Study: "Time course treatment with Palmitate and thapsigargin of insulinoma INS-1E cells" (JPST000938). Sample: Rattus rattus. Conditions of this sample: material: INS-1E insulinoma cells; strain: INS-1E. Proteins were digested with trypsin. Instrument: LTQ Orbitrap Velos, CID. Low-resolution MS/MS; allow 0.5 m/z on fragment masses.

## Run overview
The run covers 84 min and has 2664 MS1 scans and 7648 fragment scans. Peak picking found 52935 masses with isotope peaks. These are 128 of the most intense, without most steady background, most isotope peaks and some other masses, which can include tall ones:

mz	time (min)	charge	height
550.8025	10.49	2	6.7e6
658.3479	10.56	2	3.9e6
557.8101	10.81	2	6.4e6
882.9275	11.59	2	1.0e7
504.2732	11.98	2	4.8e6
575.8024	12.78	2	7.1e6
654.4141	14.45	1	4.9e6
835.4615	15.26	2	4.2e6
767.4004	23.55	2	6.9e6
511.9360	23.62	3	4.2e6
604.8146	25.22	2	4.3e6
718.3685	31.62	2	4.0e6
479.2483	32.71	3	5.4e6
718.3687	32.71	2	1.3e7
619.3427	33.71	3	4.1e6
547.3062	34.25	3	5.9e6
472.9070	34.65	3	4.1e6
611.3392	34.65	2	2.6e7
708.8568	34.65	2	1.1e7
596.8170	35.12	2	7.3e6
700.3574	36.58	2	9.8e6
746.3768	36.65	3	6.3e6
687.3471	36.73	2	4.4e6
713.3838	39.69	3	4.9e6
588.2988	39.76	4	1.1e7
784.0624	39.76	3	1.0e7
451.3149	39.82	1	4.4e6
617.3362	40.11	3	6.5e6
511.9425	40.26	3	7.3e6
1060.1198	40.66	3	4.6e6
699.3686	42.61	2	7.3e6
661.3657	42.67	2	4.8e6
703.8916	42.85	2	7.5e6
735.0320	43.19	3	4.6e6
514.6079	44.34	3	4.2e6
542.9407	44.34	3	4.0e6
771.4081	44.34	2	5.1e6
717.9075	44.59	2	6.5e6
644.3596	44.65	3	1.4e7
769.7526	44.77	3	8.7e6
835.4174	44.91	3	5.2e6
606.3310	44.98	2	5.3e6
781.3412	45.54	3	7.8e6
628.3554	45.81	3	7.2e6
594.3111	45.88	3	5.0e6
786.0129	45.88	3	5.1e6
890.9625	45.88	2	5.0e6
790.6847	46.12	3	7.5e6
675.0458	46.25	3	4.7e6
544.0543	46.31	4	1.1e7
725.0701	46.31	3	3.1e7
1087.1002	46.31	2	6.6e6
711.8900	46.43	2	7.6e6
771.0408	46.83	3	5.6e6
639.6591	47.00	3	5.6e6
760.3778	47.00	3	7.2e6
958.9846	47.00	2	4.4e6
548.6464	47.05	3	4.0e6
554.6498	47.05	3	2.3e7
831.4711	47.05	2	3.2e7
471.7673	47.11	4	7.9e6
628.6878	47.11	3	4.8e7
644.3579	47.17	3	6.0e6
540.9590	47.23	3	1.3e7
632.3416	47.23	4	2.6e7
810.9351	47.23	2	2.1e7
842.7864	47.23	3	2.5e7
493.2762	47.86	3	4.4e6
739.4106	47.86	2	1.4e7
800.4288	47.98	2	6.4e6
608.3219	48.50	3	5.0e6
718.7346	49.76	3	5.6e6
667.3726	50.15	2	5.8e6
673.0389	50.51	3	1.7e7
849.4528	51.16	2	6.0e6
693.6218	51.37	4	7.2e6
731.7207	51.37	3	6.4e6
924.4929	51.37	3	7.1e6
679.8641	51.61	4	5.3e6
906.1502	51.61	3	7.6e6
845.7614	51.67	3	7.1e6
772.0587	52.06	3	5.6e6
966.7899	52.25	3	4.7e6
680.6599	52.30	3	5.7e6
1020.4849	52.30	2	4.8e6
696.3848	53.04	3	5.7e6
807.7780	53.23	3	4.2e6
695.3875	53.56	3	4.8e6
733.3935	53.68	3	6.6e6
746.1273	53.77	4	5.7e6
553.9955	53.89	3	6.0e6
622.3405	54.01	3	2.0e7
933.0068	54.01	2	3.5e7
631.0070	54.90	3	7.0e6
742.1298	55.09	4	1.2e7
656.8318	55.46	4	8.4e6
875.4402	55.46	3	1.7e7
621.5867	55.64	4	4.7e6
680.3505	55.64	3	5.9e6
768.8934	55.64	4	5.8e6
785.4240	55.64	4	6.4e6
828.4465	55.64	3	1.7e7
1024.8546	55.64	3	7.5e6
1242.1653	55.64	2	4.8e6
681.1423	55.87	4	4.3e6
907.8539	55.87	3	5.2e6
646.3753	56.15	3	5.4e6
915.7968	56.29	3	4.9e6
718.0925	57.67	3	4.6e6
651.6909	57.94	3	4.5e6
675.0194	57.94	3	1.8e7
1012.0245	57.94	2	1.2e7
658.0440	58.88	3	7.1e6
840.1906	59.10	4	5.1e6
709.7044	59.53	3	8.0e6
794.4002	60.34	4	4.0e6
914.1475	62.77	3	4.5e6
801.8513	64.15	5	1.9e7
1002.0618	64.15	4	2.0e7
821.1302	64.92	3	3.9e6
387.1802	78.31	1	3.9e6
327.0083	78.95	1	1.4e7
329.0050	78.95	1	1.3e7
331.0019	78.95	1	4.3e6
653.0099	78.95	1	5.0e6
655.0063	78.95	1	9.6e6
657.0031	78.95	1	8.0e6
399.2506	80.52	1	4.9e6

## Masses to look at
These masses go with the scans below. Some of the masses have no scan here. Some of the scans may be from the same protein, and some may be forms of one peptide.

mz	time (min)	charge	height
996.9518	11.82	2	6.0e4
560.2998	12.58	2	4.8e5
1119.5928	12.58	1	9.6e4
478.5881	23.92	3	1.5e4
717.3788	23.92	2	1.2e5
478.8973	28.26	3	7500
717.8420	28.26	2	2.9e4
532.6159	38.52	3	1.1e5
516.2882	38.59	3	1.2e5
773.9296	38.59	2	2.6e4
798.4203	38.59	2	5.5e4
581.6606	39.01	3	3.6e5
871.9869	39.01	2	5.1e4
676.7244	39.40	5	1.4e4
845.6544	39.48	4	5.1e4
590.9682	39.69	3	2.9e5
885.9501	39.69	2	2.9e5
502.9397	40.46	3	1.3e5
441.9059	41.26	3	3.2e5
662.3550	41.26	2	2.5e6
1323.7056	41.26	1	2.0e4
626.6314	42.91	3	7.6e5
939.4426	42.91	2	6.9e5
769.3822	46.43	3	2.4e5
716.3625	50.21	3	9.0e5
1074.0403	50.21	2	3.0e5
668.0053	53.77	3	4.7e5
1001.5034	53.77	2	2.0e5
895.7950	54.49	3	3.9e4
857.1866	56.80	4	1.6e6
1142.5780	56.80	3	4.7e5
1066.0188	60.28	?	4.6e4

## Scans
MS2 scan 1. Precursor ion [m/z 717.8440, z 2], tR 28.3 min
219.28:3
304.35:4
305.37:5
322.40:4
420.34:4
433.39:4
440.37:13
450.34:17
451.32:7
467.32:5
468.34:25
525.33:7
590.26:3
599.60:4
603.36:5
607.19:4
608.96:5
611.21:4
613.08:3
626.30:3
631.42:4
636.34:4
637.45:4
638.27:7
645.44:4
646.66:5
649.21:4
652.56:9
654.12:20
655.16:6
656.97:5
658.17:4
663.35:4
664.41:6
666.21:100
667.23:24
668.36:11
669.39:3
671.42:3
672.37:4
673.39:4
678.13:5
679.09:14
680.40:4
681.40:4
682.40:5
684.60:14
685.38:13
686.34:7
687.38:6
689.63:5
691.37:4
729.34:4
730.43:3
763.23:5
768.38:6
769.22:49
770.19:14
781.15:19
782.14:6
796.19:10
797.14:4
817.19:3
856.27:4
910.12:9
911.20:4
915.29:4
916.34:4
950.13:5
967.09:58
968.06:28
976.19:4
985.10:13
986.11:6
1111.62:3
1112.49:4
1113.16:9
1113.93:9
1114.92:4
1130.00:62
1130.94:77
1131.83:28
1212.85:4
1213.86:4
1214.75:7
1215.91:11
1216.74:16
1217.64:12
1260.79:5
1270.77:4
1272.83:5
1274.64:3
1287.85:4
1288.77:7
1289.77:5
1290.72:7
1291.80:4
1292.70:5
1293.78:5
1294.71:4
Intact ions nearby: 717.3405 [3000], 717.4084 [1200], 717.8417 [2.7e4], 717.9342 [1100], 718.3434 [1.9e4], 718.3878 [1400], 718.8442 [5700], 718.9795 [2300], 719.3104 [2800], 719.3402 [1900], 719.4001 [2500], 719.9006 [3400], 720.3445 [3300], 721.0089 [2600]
Matches:
#1 [iTRAQ8plex]-YGEDSEQFR (firm, 99%)
Annotated peaks: 450.34 -> y3; 451.32 -> y3 isotope; 468.34 -> b1; 626.30 -> a3; 649.21 -> y5-NH3; 654.12 -> b3; 655.16 -> b3 isotope; 666.21 -> y5; 667.23 -> y5 isotope; 763.23 -> y6-H2O; 769.22 -> b4; 770.19 -> b4 isotope; 781.15 -> y6; 782.14 -> y6 isotope; 856.27 -> b5; 910.12 -> y7; 911.20 -> y7 isotope; 967.09 -> y8; 968.06 -> y8 isotope; 985.10 -> b6; 986.11 -> b6 isotope; 1113.16 -> b7

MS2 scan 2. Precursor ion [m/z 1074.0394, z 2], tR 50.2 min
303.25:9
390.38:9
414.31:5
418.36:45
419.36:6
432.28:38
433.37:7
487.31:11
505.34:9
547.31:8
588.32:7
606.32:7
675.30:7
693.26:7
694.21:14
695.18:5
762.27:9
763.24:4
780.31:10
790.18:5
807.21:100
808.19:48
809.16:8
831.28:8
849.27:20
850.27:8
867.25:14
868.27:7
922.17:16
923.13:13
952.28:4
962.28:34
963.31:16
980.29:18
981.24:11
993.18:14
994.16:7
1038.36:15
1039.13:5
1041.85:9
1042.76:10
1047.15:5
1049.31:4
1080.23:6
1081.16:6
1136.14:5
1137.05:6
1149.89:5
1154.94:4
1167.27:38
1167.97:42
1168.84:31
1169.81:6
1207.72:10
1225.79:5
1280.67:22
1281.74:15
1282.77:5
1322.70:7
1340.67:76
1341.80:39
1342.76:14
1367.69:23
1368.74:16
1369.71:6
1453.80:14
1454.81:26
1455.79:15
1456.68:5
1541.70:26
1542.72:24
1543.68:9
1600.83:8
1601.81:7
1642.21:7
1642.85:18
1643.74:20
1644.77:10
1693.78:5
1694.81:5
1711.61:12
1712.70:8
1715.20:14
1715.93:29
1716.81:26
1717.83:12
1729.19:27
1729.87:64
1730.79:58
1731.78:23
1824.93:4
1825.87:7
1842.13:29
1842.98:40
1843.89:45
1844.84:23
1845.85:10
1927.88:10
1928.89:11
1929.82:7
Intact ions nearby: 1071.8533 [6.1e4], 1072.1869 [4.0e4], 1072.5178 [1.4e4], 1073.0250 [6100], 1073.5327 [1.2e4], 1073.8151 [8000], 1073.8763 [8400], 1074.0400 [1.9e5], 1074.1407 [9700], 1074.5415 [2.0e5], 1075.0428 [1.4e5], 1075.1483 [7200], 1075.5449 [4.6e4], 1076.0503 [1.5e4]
Matches:
#1 [iTRAQ8plex]-LSTSSSISSADLFDEQR (firm, 99%)
Annotated peaks: 303.25 -> y2; 390.38 -> a1; 414.31 -> y3-H2O; 418.36 -> b1; 419.36 -> b1 isotope; 432.28 -> y3; 433.37 -> y3 isotope; 487.31 -> b2-H2O; 505.34 -> b2; 547.31 -> y4; 588.32 -> b3-H2O; 606.32 -> b3; 694.21 -> y5; 695.18 -> y5 isotope; 780.31 -> b5; 807.21 -> y6; 808.19 -> y6 isotope; 1167.97 -> y10; 1168.84 -> y10 isotope; 1207.72 -> b10-H2O; 1225.79 -> b10; 1280.67 -> y11; 1281.74 -> y11 isotope; 1322.70 -> b11-H2O; 1340.67 -> b11; 1341.80 -> b11 isotope; 1367.69 -> y12; 1368.74 -> y12 isotope; 1453.80 -> b12; 1454.81 -> y13; 1455.79 -> y13 isotope; 1541.70 -> y14; 1542.72 -> y14 isotope; 1600.83 -> b13; 1601.81 -> b13 isotope; 1642.85 -> y15; 1643.74 -> y15 isotope; 1715.93 -> b14; 1716.81 -> b14 isotope; 1729.87 -> y16; 1730.79 -> y16 isotope

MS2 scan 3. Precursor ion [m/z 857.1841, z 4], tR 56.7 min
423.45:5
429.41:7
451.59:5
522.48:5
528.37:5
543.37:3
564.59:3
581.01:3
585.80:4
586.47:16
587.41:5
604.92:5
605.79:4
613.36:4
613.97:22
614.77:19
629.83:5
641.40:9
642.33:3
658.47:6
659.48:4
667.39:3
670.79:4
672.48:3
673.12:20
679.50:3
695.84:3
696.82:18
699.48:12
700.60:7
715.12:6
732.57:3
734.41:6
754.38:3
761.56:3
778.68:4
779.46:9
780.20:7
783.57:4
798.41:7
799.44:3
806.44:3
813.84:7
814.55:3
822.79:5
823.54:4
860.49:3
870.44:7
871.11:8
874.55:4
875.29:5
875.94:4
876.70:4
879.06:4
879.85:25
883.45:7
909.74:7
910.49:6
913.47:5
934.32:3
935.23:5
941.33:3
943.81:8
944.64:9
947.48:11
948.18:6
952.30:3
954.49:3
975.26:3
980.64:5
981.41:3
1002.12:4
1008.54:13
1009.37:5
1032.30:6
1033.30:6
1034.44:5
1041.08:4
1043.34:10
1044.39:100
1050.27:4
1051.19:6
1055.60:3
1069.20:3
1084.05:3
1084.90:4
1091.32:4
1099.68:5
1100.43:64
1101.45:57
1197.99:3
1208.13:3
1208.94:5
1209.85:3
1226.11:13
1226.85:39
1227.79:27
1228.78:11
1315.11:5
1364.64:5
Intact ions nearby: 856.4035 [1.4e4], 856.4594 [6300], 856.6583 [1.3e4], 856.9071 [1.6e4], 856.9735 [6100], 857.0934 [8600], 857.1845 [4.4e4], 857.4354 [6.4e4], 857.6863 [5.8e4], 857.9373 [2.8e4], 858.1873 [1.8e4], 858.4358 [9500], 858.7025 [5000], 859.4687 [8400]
Matches:
#1 [iTRAQ8plex]-GTK[iTRAQ8plex]QEEFESIEEALPDTDVLYM[Oxidation]TR (firm, 99%)
Annotated peaks: 423.45 -> y3; 586.47 -> y4; 587.41 -> y4 isotope; 613.97 -> y10 2+; 641.40 -> b6 2+; 699.48 -> y5; 700.60 -> y5 isotope; 779.46 -> b8 2+; 879.85 -> b10 2+; 1008.54 -> b12 2+; 1044.39 -> b13 2+; 1100.43 -> b14 2+; 1226.85 -> y10; 1227.79 -> y10 isotope

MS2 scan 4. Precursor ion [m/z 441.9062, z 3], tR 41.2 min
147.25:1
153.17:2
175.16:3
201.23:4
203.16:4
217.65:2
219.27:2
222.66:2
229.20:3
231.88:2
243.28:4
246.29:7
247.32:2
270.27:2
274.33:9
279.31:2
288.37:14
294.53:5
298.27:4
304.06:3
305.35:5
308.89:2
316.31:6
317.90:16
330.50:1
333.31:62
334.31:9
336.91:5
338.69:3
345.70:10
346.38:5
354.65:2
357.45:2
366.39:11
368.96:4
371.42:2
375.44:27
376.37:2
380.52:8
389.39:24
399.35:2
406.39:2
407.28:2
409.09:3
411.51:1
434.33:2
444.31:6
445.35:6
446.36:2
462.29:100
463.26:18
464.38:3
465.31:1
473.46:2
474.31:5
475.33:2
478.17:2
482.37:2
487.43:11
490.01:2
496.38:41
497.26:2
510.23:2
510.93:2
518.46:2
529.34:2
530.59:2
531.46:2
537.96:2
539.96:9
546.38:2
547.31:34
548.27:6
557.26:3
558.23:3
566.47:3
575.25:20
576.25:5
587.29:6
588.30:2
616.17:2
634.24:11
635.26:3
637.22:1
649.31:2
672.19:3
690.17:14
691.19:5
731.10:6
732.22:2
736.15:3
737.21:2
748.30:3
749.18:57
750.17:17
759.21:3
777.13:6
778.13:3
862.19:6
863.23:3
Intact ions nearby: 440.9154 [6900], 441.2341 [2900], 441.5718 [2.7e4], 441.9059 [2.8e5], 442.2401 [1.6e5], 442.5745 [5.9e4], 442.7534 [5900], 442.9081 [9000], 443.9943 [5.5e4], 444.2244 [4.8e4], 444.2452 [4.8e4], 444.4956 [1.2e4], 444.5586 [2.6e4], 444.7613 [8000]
Matches:
#1 [iTRAQ8plex]-ELSDLESAR (firm, 99%)
Annotated peaks: 175.16 -> y1; 274.33 -> b2 2+; 288.37 -> y5 2+; 317.90 -> b3 2+; 333.31 -> y3; 345.70 -> y6 2+; 366.39 -> b4-H2O 2+; 375.44 -> b4 2+; 389.39 -> y7 2+; 462.29 -> y4; 463.26 -> y4 isotope; 487.43 -> b6-H2O 2+; 496.38 -> b6 2+; 539.96 -> b7 2+; 547.31 -> b2; 548.27 -> b2 isotope; 575.25 -> y5 or b8 2+; 634.24 -> b3; 635.26 -> b3 isotope; 690.17 -> y6; 691.19 -> y6 isotope; 749.18 -> b4; 750.17 -> b4 isotope

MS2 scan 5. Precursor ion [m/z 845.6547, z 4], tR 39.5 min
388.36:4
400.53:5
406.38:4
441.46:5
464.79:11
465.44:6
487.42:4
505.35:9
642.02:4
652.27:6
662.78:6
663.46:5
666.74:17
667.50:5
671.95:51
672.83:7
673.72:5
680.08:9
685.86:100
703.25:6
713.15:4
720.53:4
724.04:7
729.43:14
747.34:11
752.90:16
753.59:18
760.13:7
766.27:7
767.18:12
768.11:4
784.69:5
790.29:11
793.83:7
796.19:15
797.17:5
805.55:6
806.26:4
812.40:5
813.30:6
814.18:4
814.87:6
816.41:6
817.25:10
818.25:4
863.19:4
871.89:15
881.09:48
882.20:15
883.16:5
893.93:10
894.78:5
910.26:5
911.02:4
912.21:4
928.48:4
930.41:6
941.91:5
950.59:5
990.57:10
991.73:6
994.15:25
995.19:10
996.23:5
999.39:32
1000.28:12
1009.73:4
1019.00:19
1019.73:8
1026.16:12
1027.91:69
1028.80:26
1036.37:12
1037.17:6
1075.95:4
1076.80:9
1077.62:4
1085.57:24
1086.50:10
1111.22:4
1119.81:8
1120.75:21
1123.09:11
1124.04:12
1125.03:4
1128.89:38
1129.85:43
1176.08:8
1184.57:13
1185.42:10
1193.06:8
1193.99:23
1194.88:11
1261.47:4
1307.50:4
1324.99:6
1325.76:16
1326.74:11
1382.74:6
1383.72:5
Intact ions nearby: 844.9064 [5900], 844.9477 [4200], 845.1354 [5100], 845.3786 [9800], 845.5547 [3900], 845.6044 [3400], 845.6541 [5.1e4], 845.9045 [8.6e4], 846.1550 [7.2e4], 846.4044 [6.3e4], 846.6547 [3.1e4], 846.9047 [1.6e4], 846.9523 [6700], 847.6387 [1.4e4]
Matches:
#1 [iTRAQ8plex]-TVM[Oxidation]DGGLESDGPNVTEN[Deamidated]GLEDESRPQRR (good, 90%)
Annotated peaks: 464.79 -> y7 2+; 652.27 -> b3; 666.74 -> y17 3+; 671.95 -> y11 2+; 685.86 -> y18 3+; 729.43 -> y12 2+; 752.90 -> y20 3+; 767.18 -> b4; 768.11 -> b4 isotope; 796.19 -> a5 or y21 3+; 806.26 -> b5-H2O; 863.19 -> b6-H2O; 871.89 -> y24 3+; 881.09 -> b6; 882.20 -> b6 isotope; 893.93 -> y15 2+; 994.15 -> b7; 995.19 -> b7 isotope; 999.39 -> y17 2+; 1019.00 -> y18-H2O 2+ or b17 2+; 1027.91 -> y18 2+; 1085.57 -> y19 2+; 1119.81 -> y20-H2O 2+; 1128.89 -> y20 2+

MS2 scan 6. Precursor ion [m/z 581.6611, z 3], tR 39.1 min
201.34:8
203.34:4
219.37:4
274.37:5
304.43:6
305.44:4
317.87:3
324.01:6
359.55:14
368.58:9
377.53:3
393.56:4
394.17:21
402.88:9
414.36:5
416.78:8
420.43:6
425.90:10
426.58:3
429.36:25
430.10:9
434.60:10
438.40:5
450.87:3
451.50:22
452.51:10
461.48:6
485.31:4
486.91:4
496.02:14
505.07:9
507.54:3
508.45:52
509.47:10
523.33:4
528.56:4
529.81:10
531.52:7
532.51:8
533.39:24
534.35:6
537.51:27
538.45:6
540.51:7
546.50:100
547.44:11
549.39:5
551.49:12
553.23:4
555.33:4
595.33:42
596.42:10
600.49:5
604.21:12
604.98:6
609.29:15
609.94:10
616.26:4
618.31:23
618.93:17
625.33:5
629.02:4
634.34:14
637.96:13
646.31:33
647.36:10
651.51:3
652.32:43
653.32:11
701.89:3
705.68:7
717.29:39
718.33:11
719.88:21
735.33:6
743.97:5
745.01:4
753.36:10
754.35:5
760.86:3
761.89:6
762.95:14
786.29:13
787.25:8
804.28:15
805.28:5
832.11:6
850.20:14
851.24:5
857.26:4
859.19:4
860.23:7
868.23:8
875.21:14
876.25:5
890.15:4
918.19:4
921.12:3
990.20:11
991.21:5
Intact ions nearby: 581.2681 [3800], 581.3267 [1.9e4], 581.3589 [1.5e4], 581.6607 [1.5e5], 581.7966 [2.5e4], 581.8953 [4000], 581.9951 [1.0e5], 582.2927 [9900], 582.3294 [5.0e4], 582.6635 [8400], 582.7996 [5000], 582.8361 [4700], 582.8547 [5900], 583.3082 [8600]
Matches:
#1 [iTRAQ8plex]-DILASADTGSGK[iTRAQ8plex] (firm, 99%)
Annotated peaks: 429.36 -> b6-H2O 2+; 434.60 -> y6 2+; 496.02 -> b7 2+; 508.45 -> y2; 509.47 -> y2 isotope; 533.39 -> b2; 534.35 -> b2 isotope; 546.50 -> b8 2+; 549.39 -> y9 2+; 595.33 -> y3; 596.42 -> y3 isotope; 609.29 -> b10-H2O 2+; 618.31 -> b10 2+ or a3; 634.34 -> y4-H2O; 637.96 -> b11-H2O 2+; 646.31 -> b3; 647.36 -> b3 isotope; 652.32 -> y4; 653.32 -> y4 isotope; 717.29 -> b4; 718.33 -> b4 isotope; 735.33 -> y5-H2O; 753.36 -> y5; 754.35 -> y5 isotope; 804.28 -> b5; 805.28 -> b5 isotope; 868.23 -> y6

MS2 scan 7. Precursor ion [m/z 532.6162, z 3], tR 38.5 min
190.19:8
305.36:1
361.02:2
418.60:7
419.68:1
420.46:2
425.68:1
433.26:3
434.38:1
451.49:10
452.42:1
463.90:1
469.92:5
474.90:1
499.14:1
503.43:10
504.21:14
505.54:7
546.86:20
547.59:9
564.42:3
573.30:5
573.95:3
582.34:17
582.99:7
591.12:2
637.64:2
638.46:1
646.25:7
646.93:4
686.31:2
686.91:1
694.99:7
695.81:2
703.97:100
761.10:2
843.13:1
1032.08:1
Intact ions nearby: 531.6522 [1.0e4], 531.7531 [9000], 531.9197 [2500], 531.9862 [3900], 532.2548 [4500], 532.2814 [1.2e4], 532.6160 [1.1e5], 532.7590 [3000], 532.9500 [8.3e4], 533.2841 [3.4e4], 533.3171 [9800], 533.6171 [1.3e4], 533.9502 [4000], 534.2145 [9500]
Matches:
#1 [Acetyl]-M[Oxidation]DQASGLDRLK[iTRAQ8plex] (firm, 99%)
Annotated peaks: 190.19 -> b1; 361.02 -> y3 2+; 418.60 -> y4 2+; 433.26 -> b3; 451.49 -> y1; 452.42 -> y1 isotope; 469.92 -> y10 3+; 503.43 -> y6 2+; 504.21 -> b4; 546.86 -> y7 2+; 564.42 -> y2; 582.34 -> y8 2+; 637.64 -> y9-H2O 2+; 694.99 -> y10-H2O 2+; 703.97 -> y10 2+

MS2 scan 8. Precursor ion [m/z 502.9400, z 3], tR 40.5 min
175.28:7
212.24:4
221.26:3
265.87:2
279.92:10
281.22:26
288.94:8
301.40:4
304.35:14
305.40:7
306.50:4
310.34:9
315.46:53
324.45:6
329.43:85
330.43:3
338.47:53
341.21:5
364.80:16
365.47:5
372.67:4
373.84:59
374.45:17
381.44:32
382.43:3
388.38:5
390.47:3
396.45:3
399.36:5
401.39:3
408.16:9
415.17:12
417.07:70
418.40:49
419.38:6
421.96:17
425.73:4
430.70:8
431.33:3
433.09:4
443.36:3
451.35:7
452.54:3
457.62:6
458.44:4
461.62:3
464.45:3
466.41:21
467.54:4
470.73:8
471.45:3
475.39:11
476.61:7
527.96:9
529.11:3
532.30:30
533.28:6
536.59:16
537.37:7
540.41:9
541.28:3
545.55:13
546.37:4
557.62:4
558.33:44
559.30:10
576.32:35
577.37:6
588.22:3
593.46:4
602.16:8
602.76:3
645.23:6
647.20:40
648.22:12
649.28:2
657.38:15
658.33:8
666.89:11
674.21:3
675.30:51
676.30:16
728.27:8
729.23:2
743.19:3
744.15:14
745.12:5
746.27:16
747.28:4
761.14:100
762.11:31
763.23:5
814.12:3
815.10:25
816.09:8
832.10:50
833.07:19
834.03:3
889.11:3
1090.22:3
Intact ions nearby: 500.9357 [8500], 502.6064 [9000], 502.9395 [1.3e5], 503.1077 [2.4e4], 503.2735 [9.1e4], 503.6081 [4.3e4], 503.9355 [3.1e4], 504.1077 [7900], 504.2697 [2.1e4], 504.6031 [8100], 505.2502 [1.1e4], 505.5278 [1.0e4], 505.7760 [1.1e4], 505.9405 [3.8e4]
Matches:
#1 [iTRAQ8plex]-IGTVANDDLER (firm, 99%)
Annotated peaks: 364.80 -> b5-H2O 2+; 373.84 -> b5 2+; 381.44 -> y6 2+; 417.07 -> y3; 418.40 -> b1; 419.38 -> b1 isotope; 466.41 -> y8 2+; 475.39 -> b2; 532.30 -> y4; 533.28 -> y4 isotope; 545.55 -> y10 2+ or b8 2+; 558.33 -> b3-H2O; 559.30 -> b3-H2O isotope; 576.32 -> b3; 577.37 -> b3 isotope; 647.20 -> y5; 648.22 -> y5 isotope; 657.38 -> b4-H2O; 658.33 -> b4-H2O isotope; 666.89 -> b10 2+; 675.30 -> b4; 676.30 -> b4 isotope; 728.27 -> b5-H2O; 729.23 -> b5-H2O isotope; 744.15 -> y6-NH3; 745.12 -> y6-NH3 isotope; 746.27 -> b5; 747.28 -> b5 isotope; 761.14 -> y6; 762.11 -> y6 isotope; 832.10 -> y7; 833.07 -> y7 isotope

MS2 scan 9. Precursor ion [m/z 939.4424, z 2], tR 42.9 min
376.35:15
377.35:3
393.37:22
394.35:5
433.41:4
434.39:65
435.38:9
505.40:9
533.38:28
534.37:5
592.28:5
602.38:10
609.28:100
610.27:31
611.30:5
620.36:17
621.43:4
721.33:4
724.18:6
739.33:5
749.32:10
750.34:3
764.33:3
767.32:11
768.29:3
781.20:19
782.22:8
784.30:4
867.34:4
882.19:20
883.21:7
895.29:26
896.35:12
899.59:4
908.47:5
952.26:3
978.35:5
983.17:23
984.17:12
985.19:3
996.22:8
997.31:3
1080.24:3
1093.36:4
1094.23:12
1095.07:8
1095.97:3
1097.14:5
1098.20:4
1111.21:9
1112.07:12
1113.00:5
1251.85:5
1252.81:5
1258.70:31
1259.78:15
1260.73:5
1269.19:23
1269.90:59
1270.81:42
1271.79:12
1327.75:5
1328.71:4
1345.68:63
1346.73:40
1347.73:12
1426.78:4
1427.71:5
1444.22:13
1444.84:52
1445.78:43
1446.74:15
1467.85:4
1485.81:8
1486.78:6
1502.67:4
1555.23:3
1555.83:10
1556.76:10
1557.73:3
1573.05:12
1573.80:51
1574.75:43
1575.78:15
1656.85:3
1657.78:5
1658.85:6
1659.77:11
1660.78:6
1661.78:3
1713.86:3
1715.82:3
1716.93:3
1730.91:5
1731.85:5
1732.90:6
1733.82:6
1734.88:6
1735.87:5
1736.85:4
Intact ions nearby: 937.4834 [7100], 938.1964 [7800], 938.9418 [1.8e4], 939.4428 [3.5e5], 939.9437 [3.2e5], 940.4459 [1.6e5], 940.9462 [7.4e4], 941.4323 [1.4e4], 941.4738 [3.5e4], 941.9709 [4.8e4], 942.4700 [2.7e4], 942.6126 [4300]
Matches:
#1 [iTRAQ8plex]-EVSFQTTGDSEW[Dioxidation]R (good, 90%)
Annotated peaks: 393.37 -> y2; 394.35 -> y2 isotope; 434.39 -> b1; 435.38 -> b1 isotope; 505.40 -> a2; 533.38 -> b2; 534.37 -> b2 isotope; 602.38 -> b3-H2O; 609.28 -> y4; 610.27 -> y4 isotope; 620.36 -> b3; 621.43 -> b3 isotope; 724.18 -> y5; 739.33 -> a4; 749.32 -> b4-H2O; 750.34 -> b4-H2O isotope; 764.33 -> y6-NH3; 767.32 -> b4; 768.29 -> b4 isotope; 781.20 -> y6; 782.22 -> y6 isotope; 882.19 -> y7; 883.21 -> y7 isotope; 895.29 -> b5; 896.35 -> b5 isotope; 983.17 -> y8; 984.17 -> y8 isotope; 1111.21 -> y9; 1258.70 -> y10; 1259.78 -> y10 isotope; 1269.90 -> b9; 1270.81 -> b9 isotope; 1345.68 -> y11; 1346.73 -> y11 isotope; 1426.78 -> y12-H2O; 1427.71 -> y12-NH3; 1444.84 -> y12; 1445.78 -> y12 isotope; 1467.85 -> b11-H2O; 1485.81 -> b11; 1486.78 -> b11 isotope

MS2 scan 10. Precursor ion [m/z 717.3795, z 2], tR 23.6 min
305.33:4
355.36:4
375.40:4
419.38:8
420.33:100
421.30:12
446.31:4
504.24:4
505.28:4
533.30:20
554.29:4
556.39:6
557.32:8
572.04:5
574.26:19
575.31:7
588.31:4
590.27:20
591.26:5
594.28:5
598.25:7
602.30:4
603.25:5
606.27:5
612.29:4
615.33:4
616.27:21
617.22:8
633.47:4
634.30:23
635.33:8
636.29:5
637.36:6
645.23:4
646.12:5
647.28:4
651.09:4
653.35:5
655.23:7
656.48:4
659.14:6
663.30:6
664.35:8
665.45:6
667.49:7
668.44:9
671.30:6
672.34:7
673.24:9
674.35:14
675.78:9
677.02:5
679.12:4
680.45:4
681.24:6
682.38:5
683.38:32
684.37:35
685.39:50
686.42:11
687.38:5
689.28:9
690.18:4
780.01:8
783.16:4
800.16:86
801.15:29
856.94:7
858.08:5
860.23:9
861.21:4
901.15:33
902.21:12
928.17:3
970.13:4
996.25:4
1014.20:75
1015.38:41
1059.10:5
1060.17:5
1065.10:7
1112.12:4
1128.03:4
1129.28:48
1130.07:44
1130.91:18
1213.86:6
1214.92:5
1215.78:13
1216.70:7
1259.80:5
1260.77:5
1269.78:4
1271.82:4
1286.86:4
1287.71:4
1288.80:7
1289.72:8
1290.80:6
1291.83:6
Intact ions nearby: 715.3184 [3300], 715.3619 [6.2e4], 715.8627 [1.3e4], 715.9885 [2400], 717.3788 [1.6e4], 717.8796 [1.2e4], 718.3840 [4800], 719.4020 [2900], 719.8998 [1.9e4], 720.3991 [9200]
Matches:
#1 [iTRAQ8plex]-DLTPEQAAER (firm, 99%)
Annotated peaks: 420.33 -> b1; 421.30 -> b1 isotope; 446.31 -> y4; 505.28 -> a2; 533.30 -> b2; 574.26 -> y5; 575.31 -> y5 isotope; 606.27 -> a3; 616.27 -> b3-H2O; 617.22 -> b3-H2O isotope; 634.30 -> b3; 635.33 -> b3 isotope; 800.16 -> y7; 801.15 -> y7 isotope; 860.23 -> b5; 861.21 -> b5 isotope; 901.15 -> y8; 902.21 -> y8 isotope; 1014.20 -> y9; 1015.38 -> y9 isotope

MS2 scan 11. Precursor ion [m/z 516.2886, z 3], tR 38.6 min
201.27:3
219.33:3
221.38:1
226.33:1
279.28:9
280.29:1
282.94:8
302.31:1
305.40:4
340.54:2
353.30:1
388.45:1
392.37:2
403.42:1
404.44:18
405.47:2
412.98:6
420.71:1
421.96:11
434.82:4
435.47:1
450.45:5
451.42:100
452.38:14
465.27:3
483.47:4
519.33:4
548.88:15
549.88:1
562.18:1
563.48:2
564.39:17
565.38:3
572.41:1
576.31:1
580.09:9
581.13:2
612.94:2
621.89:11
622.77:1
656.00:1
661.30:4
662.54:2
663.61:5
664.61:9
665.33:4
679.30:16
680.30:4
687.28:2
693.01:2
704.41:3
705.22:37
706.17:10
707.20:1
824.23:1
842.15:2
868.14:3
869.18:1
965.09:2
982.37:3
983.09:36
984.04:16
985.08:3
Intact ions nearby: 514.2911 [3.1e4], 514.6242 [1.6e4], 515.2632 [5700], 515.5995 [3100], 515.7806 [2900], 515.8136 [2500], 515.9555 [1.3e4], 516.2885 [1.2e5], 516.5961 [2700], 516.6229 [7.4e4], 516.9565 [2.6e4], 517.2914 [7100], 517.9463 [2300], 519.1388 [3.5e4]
Matches:
#1 [iTRAQ8plex]-VDGEYDLK[iTRAQ8plex] (firm, 99%)
Annotated peaks: 282.94 -> y2 2+; 404.44 -> b1; 405.47 -> b1 isotope; 421.96 -> y4 2+; 434.82 -> b5 2+; 451.42 -> y1; 452.38 -> y1 isotope; 519.33 -> b2; 548.88 -> b7 2+; 564.39 -> y2; 565.38 -> y2 isotope; 679.30 -> y3; 680.30 -> y3 isotope; 705.22 -> b4; 706.17 -> b4 isotope

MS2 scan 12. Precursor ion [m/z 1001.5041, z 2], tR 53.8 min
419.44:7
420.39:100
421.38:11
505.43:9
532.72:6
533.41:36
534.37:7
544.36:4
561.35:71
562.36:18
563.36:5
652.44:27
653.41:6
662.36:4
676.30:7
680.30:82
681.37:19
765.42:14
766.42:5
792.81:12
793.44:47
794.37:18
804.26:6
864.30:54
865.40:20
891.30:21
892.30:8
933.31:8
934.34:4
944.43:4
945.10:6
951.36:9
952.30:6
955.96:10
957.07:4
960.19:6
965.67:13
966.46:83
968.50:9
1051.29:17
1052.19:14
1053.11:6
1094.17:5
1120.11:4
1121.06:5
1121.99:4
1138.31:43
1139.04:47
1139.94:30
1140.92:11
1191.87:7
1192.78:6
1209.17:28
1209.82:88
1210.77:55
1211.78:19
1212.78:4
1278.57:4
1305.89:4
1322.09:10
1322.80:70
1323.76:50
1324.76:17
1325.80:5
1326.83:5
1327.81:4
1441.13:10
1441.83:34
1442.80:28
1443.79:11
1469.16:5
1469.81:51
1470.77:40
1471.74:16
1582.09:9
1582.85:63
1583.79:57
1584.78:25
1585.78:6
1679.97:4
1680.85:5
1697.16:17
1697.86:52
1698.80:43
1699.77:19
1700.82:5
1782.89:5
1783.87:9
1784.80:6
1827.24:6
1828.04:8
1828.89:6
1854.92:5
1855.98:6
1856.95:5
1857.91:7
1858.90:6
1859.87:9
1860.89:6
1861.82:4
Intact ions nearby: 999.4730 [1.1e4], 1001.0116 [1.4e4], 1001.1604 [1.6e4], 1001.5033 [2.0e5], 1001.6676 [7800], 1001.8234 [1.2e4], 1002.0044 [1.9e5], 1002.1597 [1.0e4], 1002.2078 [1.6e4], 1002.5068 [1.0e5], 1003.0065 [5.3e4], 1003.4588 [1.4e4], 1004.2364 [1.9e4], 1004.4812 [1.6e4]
Matches:
#1 [iTRAQ8plex]-DLFLASC[Carbamidomethyl]SQDC[Carbamidomethyl]LIR (firm, 99%)
Annotated peaks: 420.39 -> b1; 421.38 -> b1 isotope; 505.43 -> a2; 533.41 -> b2; 534.37 -> b2 isotope; 544.36 -> y4-NH3; 561.35 -> y4; 562.36 -> y4 isotope; 652.44 -> a3; 662.36 -> b3-H2O; 676.30 -> y5; 680.30 -> b3; 681.37 -> b3 isotope; 765.42 -> a4; 793.44 -> b4; 794.37 -> b4 isotope; 864.30 -> b5; 865.40 -> b5 isotope; 891.30 -> y7; 892.30 -> y7 isotope; 951.36 -> b6; 952.30 -> b6 isotope; 1051.29 -> y8; 1052.19 -> y8 isotope; 1138.31 -> y9; 1209.82 -> y10; 1210.77 -> y10 isotope; 1322.80 -> y11; 1323.76 -> y11 isotope; 1326.83 -> b9; 1327.81 -> b9 isotope; 1441.83 -> b10; 1442.80 -> b10 isotope; 1469.81 -> y12; 1470.77 -> y12 isotope; 1582.85 -> y13; 1583.79 -> y13 isotope; 1697.86 -> b12-NH3; 1698.80 -> b12-NH3 isotope; 1828.04 -> b13; 1828.89 -> b13 isotope

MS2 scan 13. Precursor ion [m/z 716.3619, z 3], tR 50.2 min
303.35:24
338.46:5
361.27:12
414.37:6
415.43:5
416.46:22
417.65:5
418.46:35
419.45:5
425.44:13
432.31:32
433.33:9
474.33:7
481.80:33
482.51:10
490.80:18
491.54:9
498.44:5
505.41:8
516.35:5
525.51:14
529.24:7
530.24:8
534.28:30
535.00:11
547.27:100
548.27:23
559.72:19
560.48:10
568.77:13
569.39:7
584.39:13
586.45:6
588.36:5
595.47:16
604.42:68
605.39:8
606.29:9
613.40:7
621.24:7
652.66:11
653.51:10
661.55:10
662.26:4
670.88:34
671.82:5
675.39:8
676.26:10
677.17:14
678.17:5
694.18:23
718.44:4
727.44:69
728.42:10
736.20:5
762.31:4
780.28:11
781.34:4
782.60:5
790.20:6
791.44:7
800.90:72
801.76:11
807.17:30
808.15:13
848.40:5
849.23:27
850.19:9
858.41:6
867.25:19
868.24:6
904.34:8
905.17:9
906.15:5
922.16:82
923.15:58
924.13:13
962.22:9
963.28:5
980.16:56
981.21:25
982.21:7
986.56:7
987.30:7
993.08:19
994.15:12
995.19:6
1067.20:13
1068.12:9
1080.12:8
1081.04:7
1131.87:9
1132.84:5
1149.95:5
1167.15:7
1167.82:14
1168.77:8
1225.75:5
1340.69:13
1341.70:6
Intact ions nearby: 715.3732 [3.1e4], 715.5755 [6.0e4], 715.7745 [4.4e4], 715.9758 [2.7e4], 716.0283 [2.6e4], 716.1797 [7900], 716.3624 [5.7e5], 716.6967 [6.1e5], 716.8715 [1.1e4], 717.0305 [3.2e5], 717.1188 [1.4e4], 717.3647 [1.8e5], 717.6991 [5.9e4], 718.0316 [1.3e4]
The same neutral mass as scan 2, at another charge and at about the same time. Recurring here: scan 2's b3, b5, b11, y3, y4, y5 and y6.
Matches:
#1 [iTRAQ8plex]-LSTSSSISSADLFDEQR (firm, 99%)
Annotated peaks: 432.31 -> y3; 433.33 -> y3 isotope; 534.28 -> b8 2+; 547.27 -> y4; 548.27 -> y4 isotope; 568.77 -> b9-H2O 2+; 584.39 -> y10 2+; 604.42 -> b10-H2O 2+; 606.29 -> b3; 613.40 -> b10 2+; 670.88 -> b11 2+; 677.17 -> y5-NH3; 678.17 -> y5-NH3 isotope; 694.18 -> y5; 727.44 -> b12 2+; 780.28 -> b5; 781.34 -> b5 isotope; 790.20 -> y6-NH3; 800.90 -> b13 2+; 807.17 -> y6; 808.15 -> y6 isotope; 849.23 -> b6-H2O or b14-H2O 2+; 858.41 -> b14 2+; 867.25 -> b6; 868.24 -> b6 isotope; 904.34 -> y7-H2O; 905.17 -> y7-NH3; 906.15 -> y7-NH3 isotope; 922.16 -> y7; 923.15 -> y7 isotope; 980.16 -> b7; 981.21 -> b7 isotope; 1340.69 -> b11; 1341.70 -> b11 isotope

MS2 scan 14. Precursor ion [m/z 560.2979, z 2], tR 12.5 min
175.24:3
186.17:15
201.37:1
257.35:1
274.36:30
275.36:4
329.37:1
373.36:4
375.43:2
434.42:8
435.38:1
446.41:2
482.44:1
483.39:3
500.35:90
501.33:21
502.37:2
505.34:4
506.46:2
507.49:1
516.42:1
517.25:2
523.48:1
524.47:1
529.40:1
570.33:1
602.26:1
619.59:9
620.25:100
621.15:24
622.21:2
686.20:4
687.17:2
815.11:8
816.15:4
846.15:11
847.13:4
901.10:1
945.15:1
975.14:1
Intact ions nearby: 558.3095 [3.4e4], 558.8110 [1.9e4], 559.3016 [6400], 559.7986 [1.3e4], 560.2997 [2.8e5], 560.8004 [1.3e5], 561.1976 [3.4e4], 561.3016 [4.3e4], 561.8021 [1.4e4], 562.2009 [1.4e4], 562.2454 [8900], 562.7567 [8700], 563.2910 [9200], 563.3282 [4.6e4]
Matches:
#1 [iTRAQ8plex]-EADPEVR (firm, 99%)
Annotated peaks: 175.24 -> y1; 274.36 -> y2; 434.42 -> b1; 435.38 -> b1 isotope; 483.39 -> y4-NH3; 500.35 -> y4; 501.33 -> y4 isotope; 505.34 -> b2; 506.46 -> b2 isotope; 620.25 -> b3; 621.15 -> b3 isotope; 686.20 -> y6; 687.17 -> y6 isotope

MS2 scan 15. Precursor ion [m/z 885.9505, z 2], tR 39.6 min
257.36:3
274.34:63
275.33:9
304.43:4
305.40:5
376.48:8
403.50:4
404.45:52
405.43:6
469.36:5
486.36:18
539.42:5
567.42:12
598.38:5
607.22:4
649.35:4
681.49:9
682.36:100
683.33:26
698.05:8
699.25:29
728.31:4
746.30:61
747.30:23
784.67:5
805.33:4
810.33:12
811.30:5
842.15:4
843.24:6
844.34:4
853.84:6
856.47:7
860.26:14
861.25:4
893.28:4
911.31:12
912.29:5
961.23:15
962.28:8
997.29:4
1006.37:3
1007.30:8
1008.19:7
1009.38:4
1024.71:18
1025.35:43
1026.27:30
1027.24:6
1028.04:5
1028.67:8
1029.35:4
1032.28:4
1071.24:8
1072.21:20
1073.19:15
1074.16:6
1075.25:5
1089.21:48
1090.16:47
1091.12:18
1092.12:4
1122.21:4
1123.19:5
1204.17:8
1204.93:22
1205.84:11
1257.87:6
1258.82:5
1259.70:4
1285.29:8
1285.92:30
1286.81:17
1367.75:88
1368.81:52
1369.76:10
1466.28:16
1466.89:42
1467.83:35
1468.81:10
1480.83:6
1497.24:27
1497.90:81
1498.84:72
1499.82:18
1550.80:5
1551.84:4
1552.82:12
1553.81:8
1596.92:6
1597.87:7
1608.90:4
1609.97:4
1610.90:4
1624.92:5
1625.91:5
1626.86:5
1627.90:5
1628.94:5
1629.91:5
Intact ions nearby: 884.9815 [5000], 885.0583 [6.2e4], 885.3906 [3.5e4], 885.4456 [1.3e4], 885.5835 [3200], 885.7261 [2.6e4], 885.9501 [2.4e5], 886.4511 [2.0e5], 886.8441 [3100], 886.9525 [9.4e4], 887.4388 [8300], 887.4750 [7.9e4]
Matches:
#1 [iTRAQ8plex]-VYDQTNPYPDVR (firm, 99%)
Annotated peaks: 257.36 -> y2-NH3; 274.34 -> y2; 376.48 -> a1; 404.45 -> b1; 405.43 -> b1 isotope; 469.36 -> y4-NH3; 486.36 -> y4; 539.42 -> a2; 567.42 -> b2; 649.35 -> y5; 682.36 -> b3; 683.33 -> b3 isotope; 746.30 -> y6; 747.30 -> y6 isotope; 810.33 -> b4; 811.30 -> b4 isotope; 911.31 -> b5; 912.29 -> b5 isotope; 1285.92 -> b8; 1286.81 -> b8 isotope; 1367.75 -> y11; 1368.81 -> y11 isotope; 1480.83 -> b10-NH3; 1497.90 -> b10; 1498.84 -> b10 isotope; 1596.92 -> b11

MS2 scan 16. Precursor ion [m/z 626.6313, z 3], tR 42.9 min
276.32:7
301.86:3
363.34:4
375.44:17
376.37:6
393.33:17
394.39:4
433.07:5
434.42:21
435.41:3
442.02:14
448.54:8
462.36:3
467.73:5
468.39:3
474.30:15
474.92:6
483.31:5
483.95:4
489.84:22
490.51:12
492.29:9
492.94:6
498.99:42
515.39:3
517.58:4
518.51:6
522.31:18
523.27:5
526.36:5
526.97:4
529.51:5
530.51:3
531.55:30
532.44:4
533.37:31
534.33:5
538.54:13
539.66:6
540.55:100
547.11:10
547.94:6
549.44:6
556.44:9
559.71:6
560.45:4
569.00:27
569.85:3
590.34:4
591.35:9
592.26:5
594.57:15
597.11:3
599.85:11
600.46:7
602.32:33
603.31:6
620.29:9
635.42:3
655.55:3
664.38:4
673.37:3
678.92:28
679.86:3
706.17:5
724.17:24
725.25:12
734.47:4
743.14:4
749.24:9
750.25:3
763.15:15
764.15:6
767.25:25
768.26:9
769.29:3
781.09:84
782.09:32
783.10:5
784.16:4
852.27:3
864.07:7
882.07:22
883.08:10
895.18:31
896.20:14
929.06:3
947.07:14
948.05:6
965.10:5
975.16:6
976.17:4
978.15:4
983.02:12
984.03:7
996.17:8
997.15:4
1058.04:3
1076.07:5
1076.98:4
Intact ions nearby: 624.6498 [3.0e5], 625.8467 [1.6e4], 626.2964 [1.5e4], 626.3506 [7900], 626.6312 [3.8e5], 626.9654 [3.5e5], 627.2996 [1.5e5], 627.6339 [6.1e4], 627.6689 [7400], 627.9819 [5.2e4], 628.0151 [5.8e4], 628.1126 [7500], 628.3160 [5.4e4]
The same neutral mass as scan 9, at another charge and at about the same time. The peaks in common include that scan's b2, b3, b4, b5, y2, y5, y6 and y7.
Matches:
#1 [iTRAQ8plex]-EVSFQTTGDSEW[Dioxidation]R (good, 90%)
Annotated peaks: 393.33 -> y2; 394.39 -> y2 isotope; 442.02 -> y7 2+; 489.84 -> b6-H2O 2+; 492.29 -> y8 2+; 498.99 -> b6 2+; 522.31 -> y3; 523.27 -> y3 isotope; 533.37 -> b2; 534.33 -> b2 isotope; 540.55 -> b7-H2O 2+; 556.44 -> y9 2+; 602.32 -> b3-H2O; 603.31 -> b3-H2O isotope; 620.29 -> b3; 678.92 -> b10 2+; 724.17 -> y5; 725.25 -> y5 isotope; 749.24 -> b4-H2O; 750.25 -> b4-H2O isotope; 767.25 -> b4; 768.26 -> b4 isotope; 781.09 -> y6; 782.09 -> y6 isotope; 882.07 -> y7; 883.08 -> y7 isotope; 895.18 -> b5; 896.20 -> b5 isotope

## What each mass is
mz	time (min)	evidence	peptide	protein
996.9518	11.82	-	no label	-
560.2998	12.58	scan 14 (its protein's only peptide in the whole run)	[iTRAQ8plex]-EADPEVR	Ipo4 (rests on one peptide)
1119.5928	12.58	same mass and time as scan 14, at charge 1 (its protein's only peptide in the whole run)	[iTRAQ8plex]-EADPEVR	Ipo4 (rests on one peptide)
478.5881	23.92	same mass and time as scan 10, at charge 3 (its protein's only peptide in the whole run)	[iTRAQ8plex]-DLTPEQAAER	Galt (rests on one peptide)
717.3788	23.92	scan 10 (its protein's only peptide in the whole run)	[iTRAQ8plex]-DLTPEQAAER	Galt (rests on one peptide)
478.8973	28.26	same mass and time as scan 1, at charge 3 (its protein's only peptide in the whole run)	[iTRAQ8plex]-YGEDSEQFR	Atp6ap2 (rests on one peptide)
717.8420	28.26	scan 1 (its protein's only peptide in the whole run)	[iTRAQ8plex]-YGEDSEQFR	Atp6ap2 (rests on one peptide)
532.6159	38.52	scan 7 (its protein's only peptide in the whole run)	[Acetyl]-M[Oxidation]DQASGLDRLK[iTRAQ8plex]	Cacnb2 (rests on one peptide)
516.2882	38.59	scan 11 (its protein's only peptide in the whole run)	[iTRAQ8plex]-VDGEYDLK[iTRAQ8plex]	Vps33b (rests on one peptide)
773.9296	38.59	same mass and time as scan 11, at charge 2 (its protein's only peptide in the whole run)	[iTRAQ8plex]-VDGEYDLK[iTRAQ8plex]	Vps33b (rests on one peptide)
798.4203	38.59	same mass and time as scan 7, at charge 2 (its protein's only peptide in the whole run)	[Acetyl]-M[Oxidation]DQASGLDRLK[iTRAQ8plex]	Cacnb2 (rests on one peptide)
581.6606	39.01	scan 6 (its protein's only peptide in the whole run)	[iTRAQ8plex]-DILASADTGSGK[iTRAQ8plex]	Ddx59 (rests on one peptide)
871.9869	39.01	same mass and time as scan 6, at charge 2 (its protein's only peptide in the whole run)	[iTRAQ8plex]-DILASADTGSGK[iTRAQ8plex]	Ddx59 (rests on one peptide)
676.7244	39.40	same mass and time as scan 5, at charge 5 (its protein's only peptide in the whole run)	[iTRAQ8plex]-TVM[Oxidation]DGGLESDGPNVTEN[Deamidated]GLEDESRPQRR	Fxr2 (rests on one peptide)
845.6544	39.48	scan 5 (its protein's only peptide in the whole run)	[iTRAQ8plex]-TVM[Oxidation]DGGLESDGPNVTEN[Deamidated]GLEDESRPQRR	Fxr2 (rests on one peptide)
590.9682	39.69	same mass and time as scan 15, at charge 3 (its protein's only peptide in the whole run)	[iTRAQ8plex]-VYDQTNPYPDVR	Usp24 (rests on one peptide)
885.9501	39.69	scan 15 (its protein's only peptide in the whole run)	[iTRAQ8plex]-VYDQTNPYPDVR	Usp24 (rests on one peptide)
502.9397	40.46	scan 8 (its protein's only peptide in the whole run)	[iTRAQ8plex]-IGTVANDDLER	Nbas (rests on one peptide)
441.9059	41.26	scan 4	[iTRAQ8plex]-ELSDLESAR	Cad
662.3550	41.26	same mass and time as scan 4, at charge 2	[iTRAQ8plex]-ELSDLESAR	Cad
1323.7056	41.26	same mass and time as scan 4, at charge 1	[iTRAQ8plex]-ELSDLESAR	Cad
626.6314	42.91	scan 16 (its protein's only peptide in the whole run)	[iTRAQ8plex]-EVSFQTTGDSEW[Dioxidation]R	C1qbp (rests on one peptide)
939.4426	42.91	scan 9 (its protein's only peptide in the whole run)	[iTRAQ8plex]-EVSFQTTGDSEW[Dioxidation]R	C1qbp (rests on one peptide)
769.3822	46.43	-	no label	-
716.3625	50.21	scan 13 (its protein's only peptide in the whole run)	[iTRAQ8plex]-LSTSSSISSADLFDEQR	Arfgap3 (rests on one peptide)
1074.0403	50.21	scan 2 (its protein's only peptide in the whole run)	[iTRAQ8plex]-LSTSSSISSADLFDEQR	Arfgap3 (rests on one peptide)
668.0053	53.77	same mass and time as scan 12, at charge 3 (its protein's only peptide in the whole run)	[iTRAQ8plex]-DLFLASC[Carbamidomethyl]SQDC[Carbamidomethyl]LIR	Elp2 (rests on one peptide)
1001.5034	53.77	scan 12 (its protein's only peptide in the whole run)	[iTRAQ8plex]-DLFLASC[Carbamidomethyl]SQDC[Carbamidomethyl]LIR	Elp2 (rests on one peptide)
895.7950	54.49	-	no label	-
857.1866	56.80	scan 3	[iTRAQ8plex]-GTK[iTRAQ8plex]QEEFESIEEALPDTDVLYM[Oxidation]TR	Cad
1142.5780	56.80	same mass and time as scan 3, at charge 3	[iTRAQ8plex]-GTK[iTRAQ8plex]QEEFESIEEALPDTDVLYM[Oxidation]TR	Cad
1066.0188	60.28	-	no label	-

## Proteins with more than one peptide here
- Scans 3 and 4: 2 peptides of Multifunctional protein CAD (Cad, A0A8I5ZMM2, Rattus norvegicus). These scans cover residues 1146-1154 and 2219-2242 of its 2321 residues.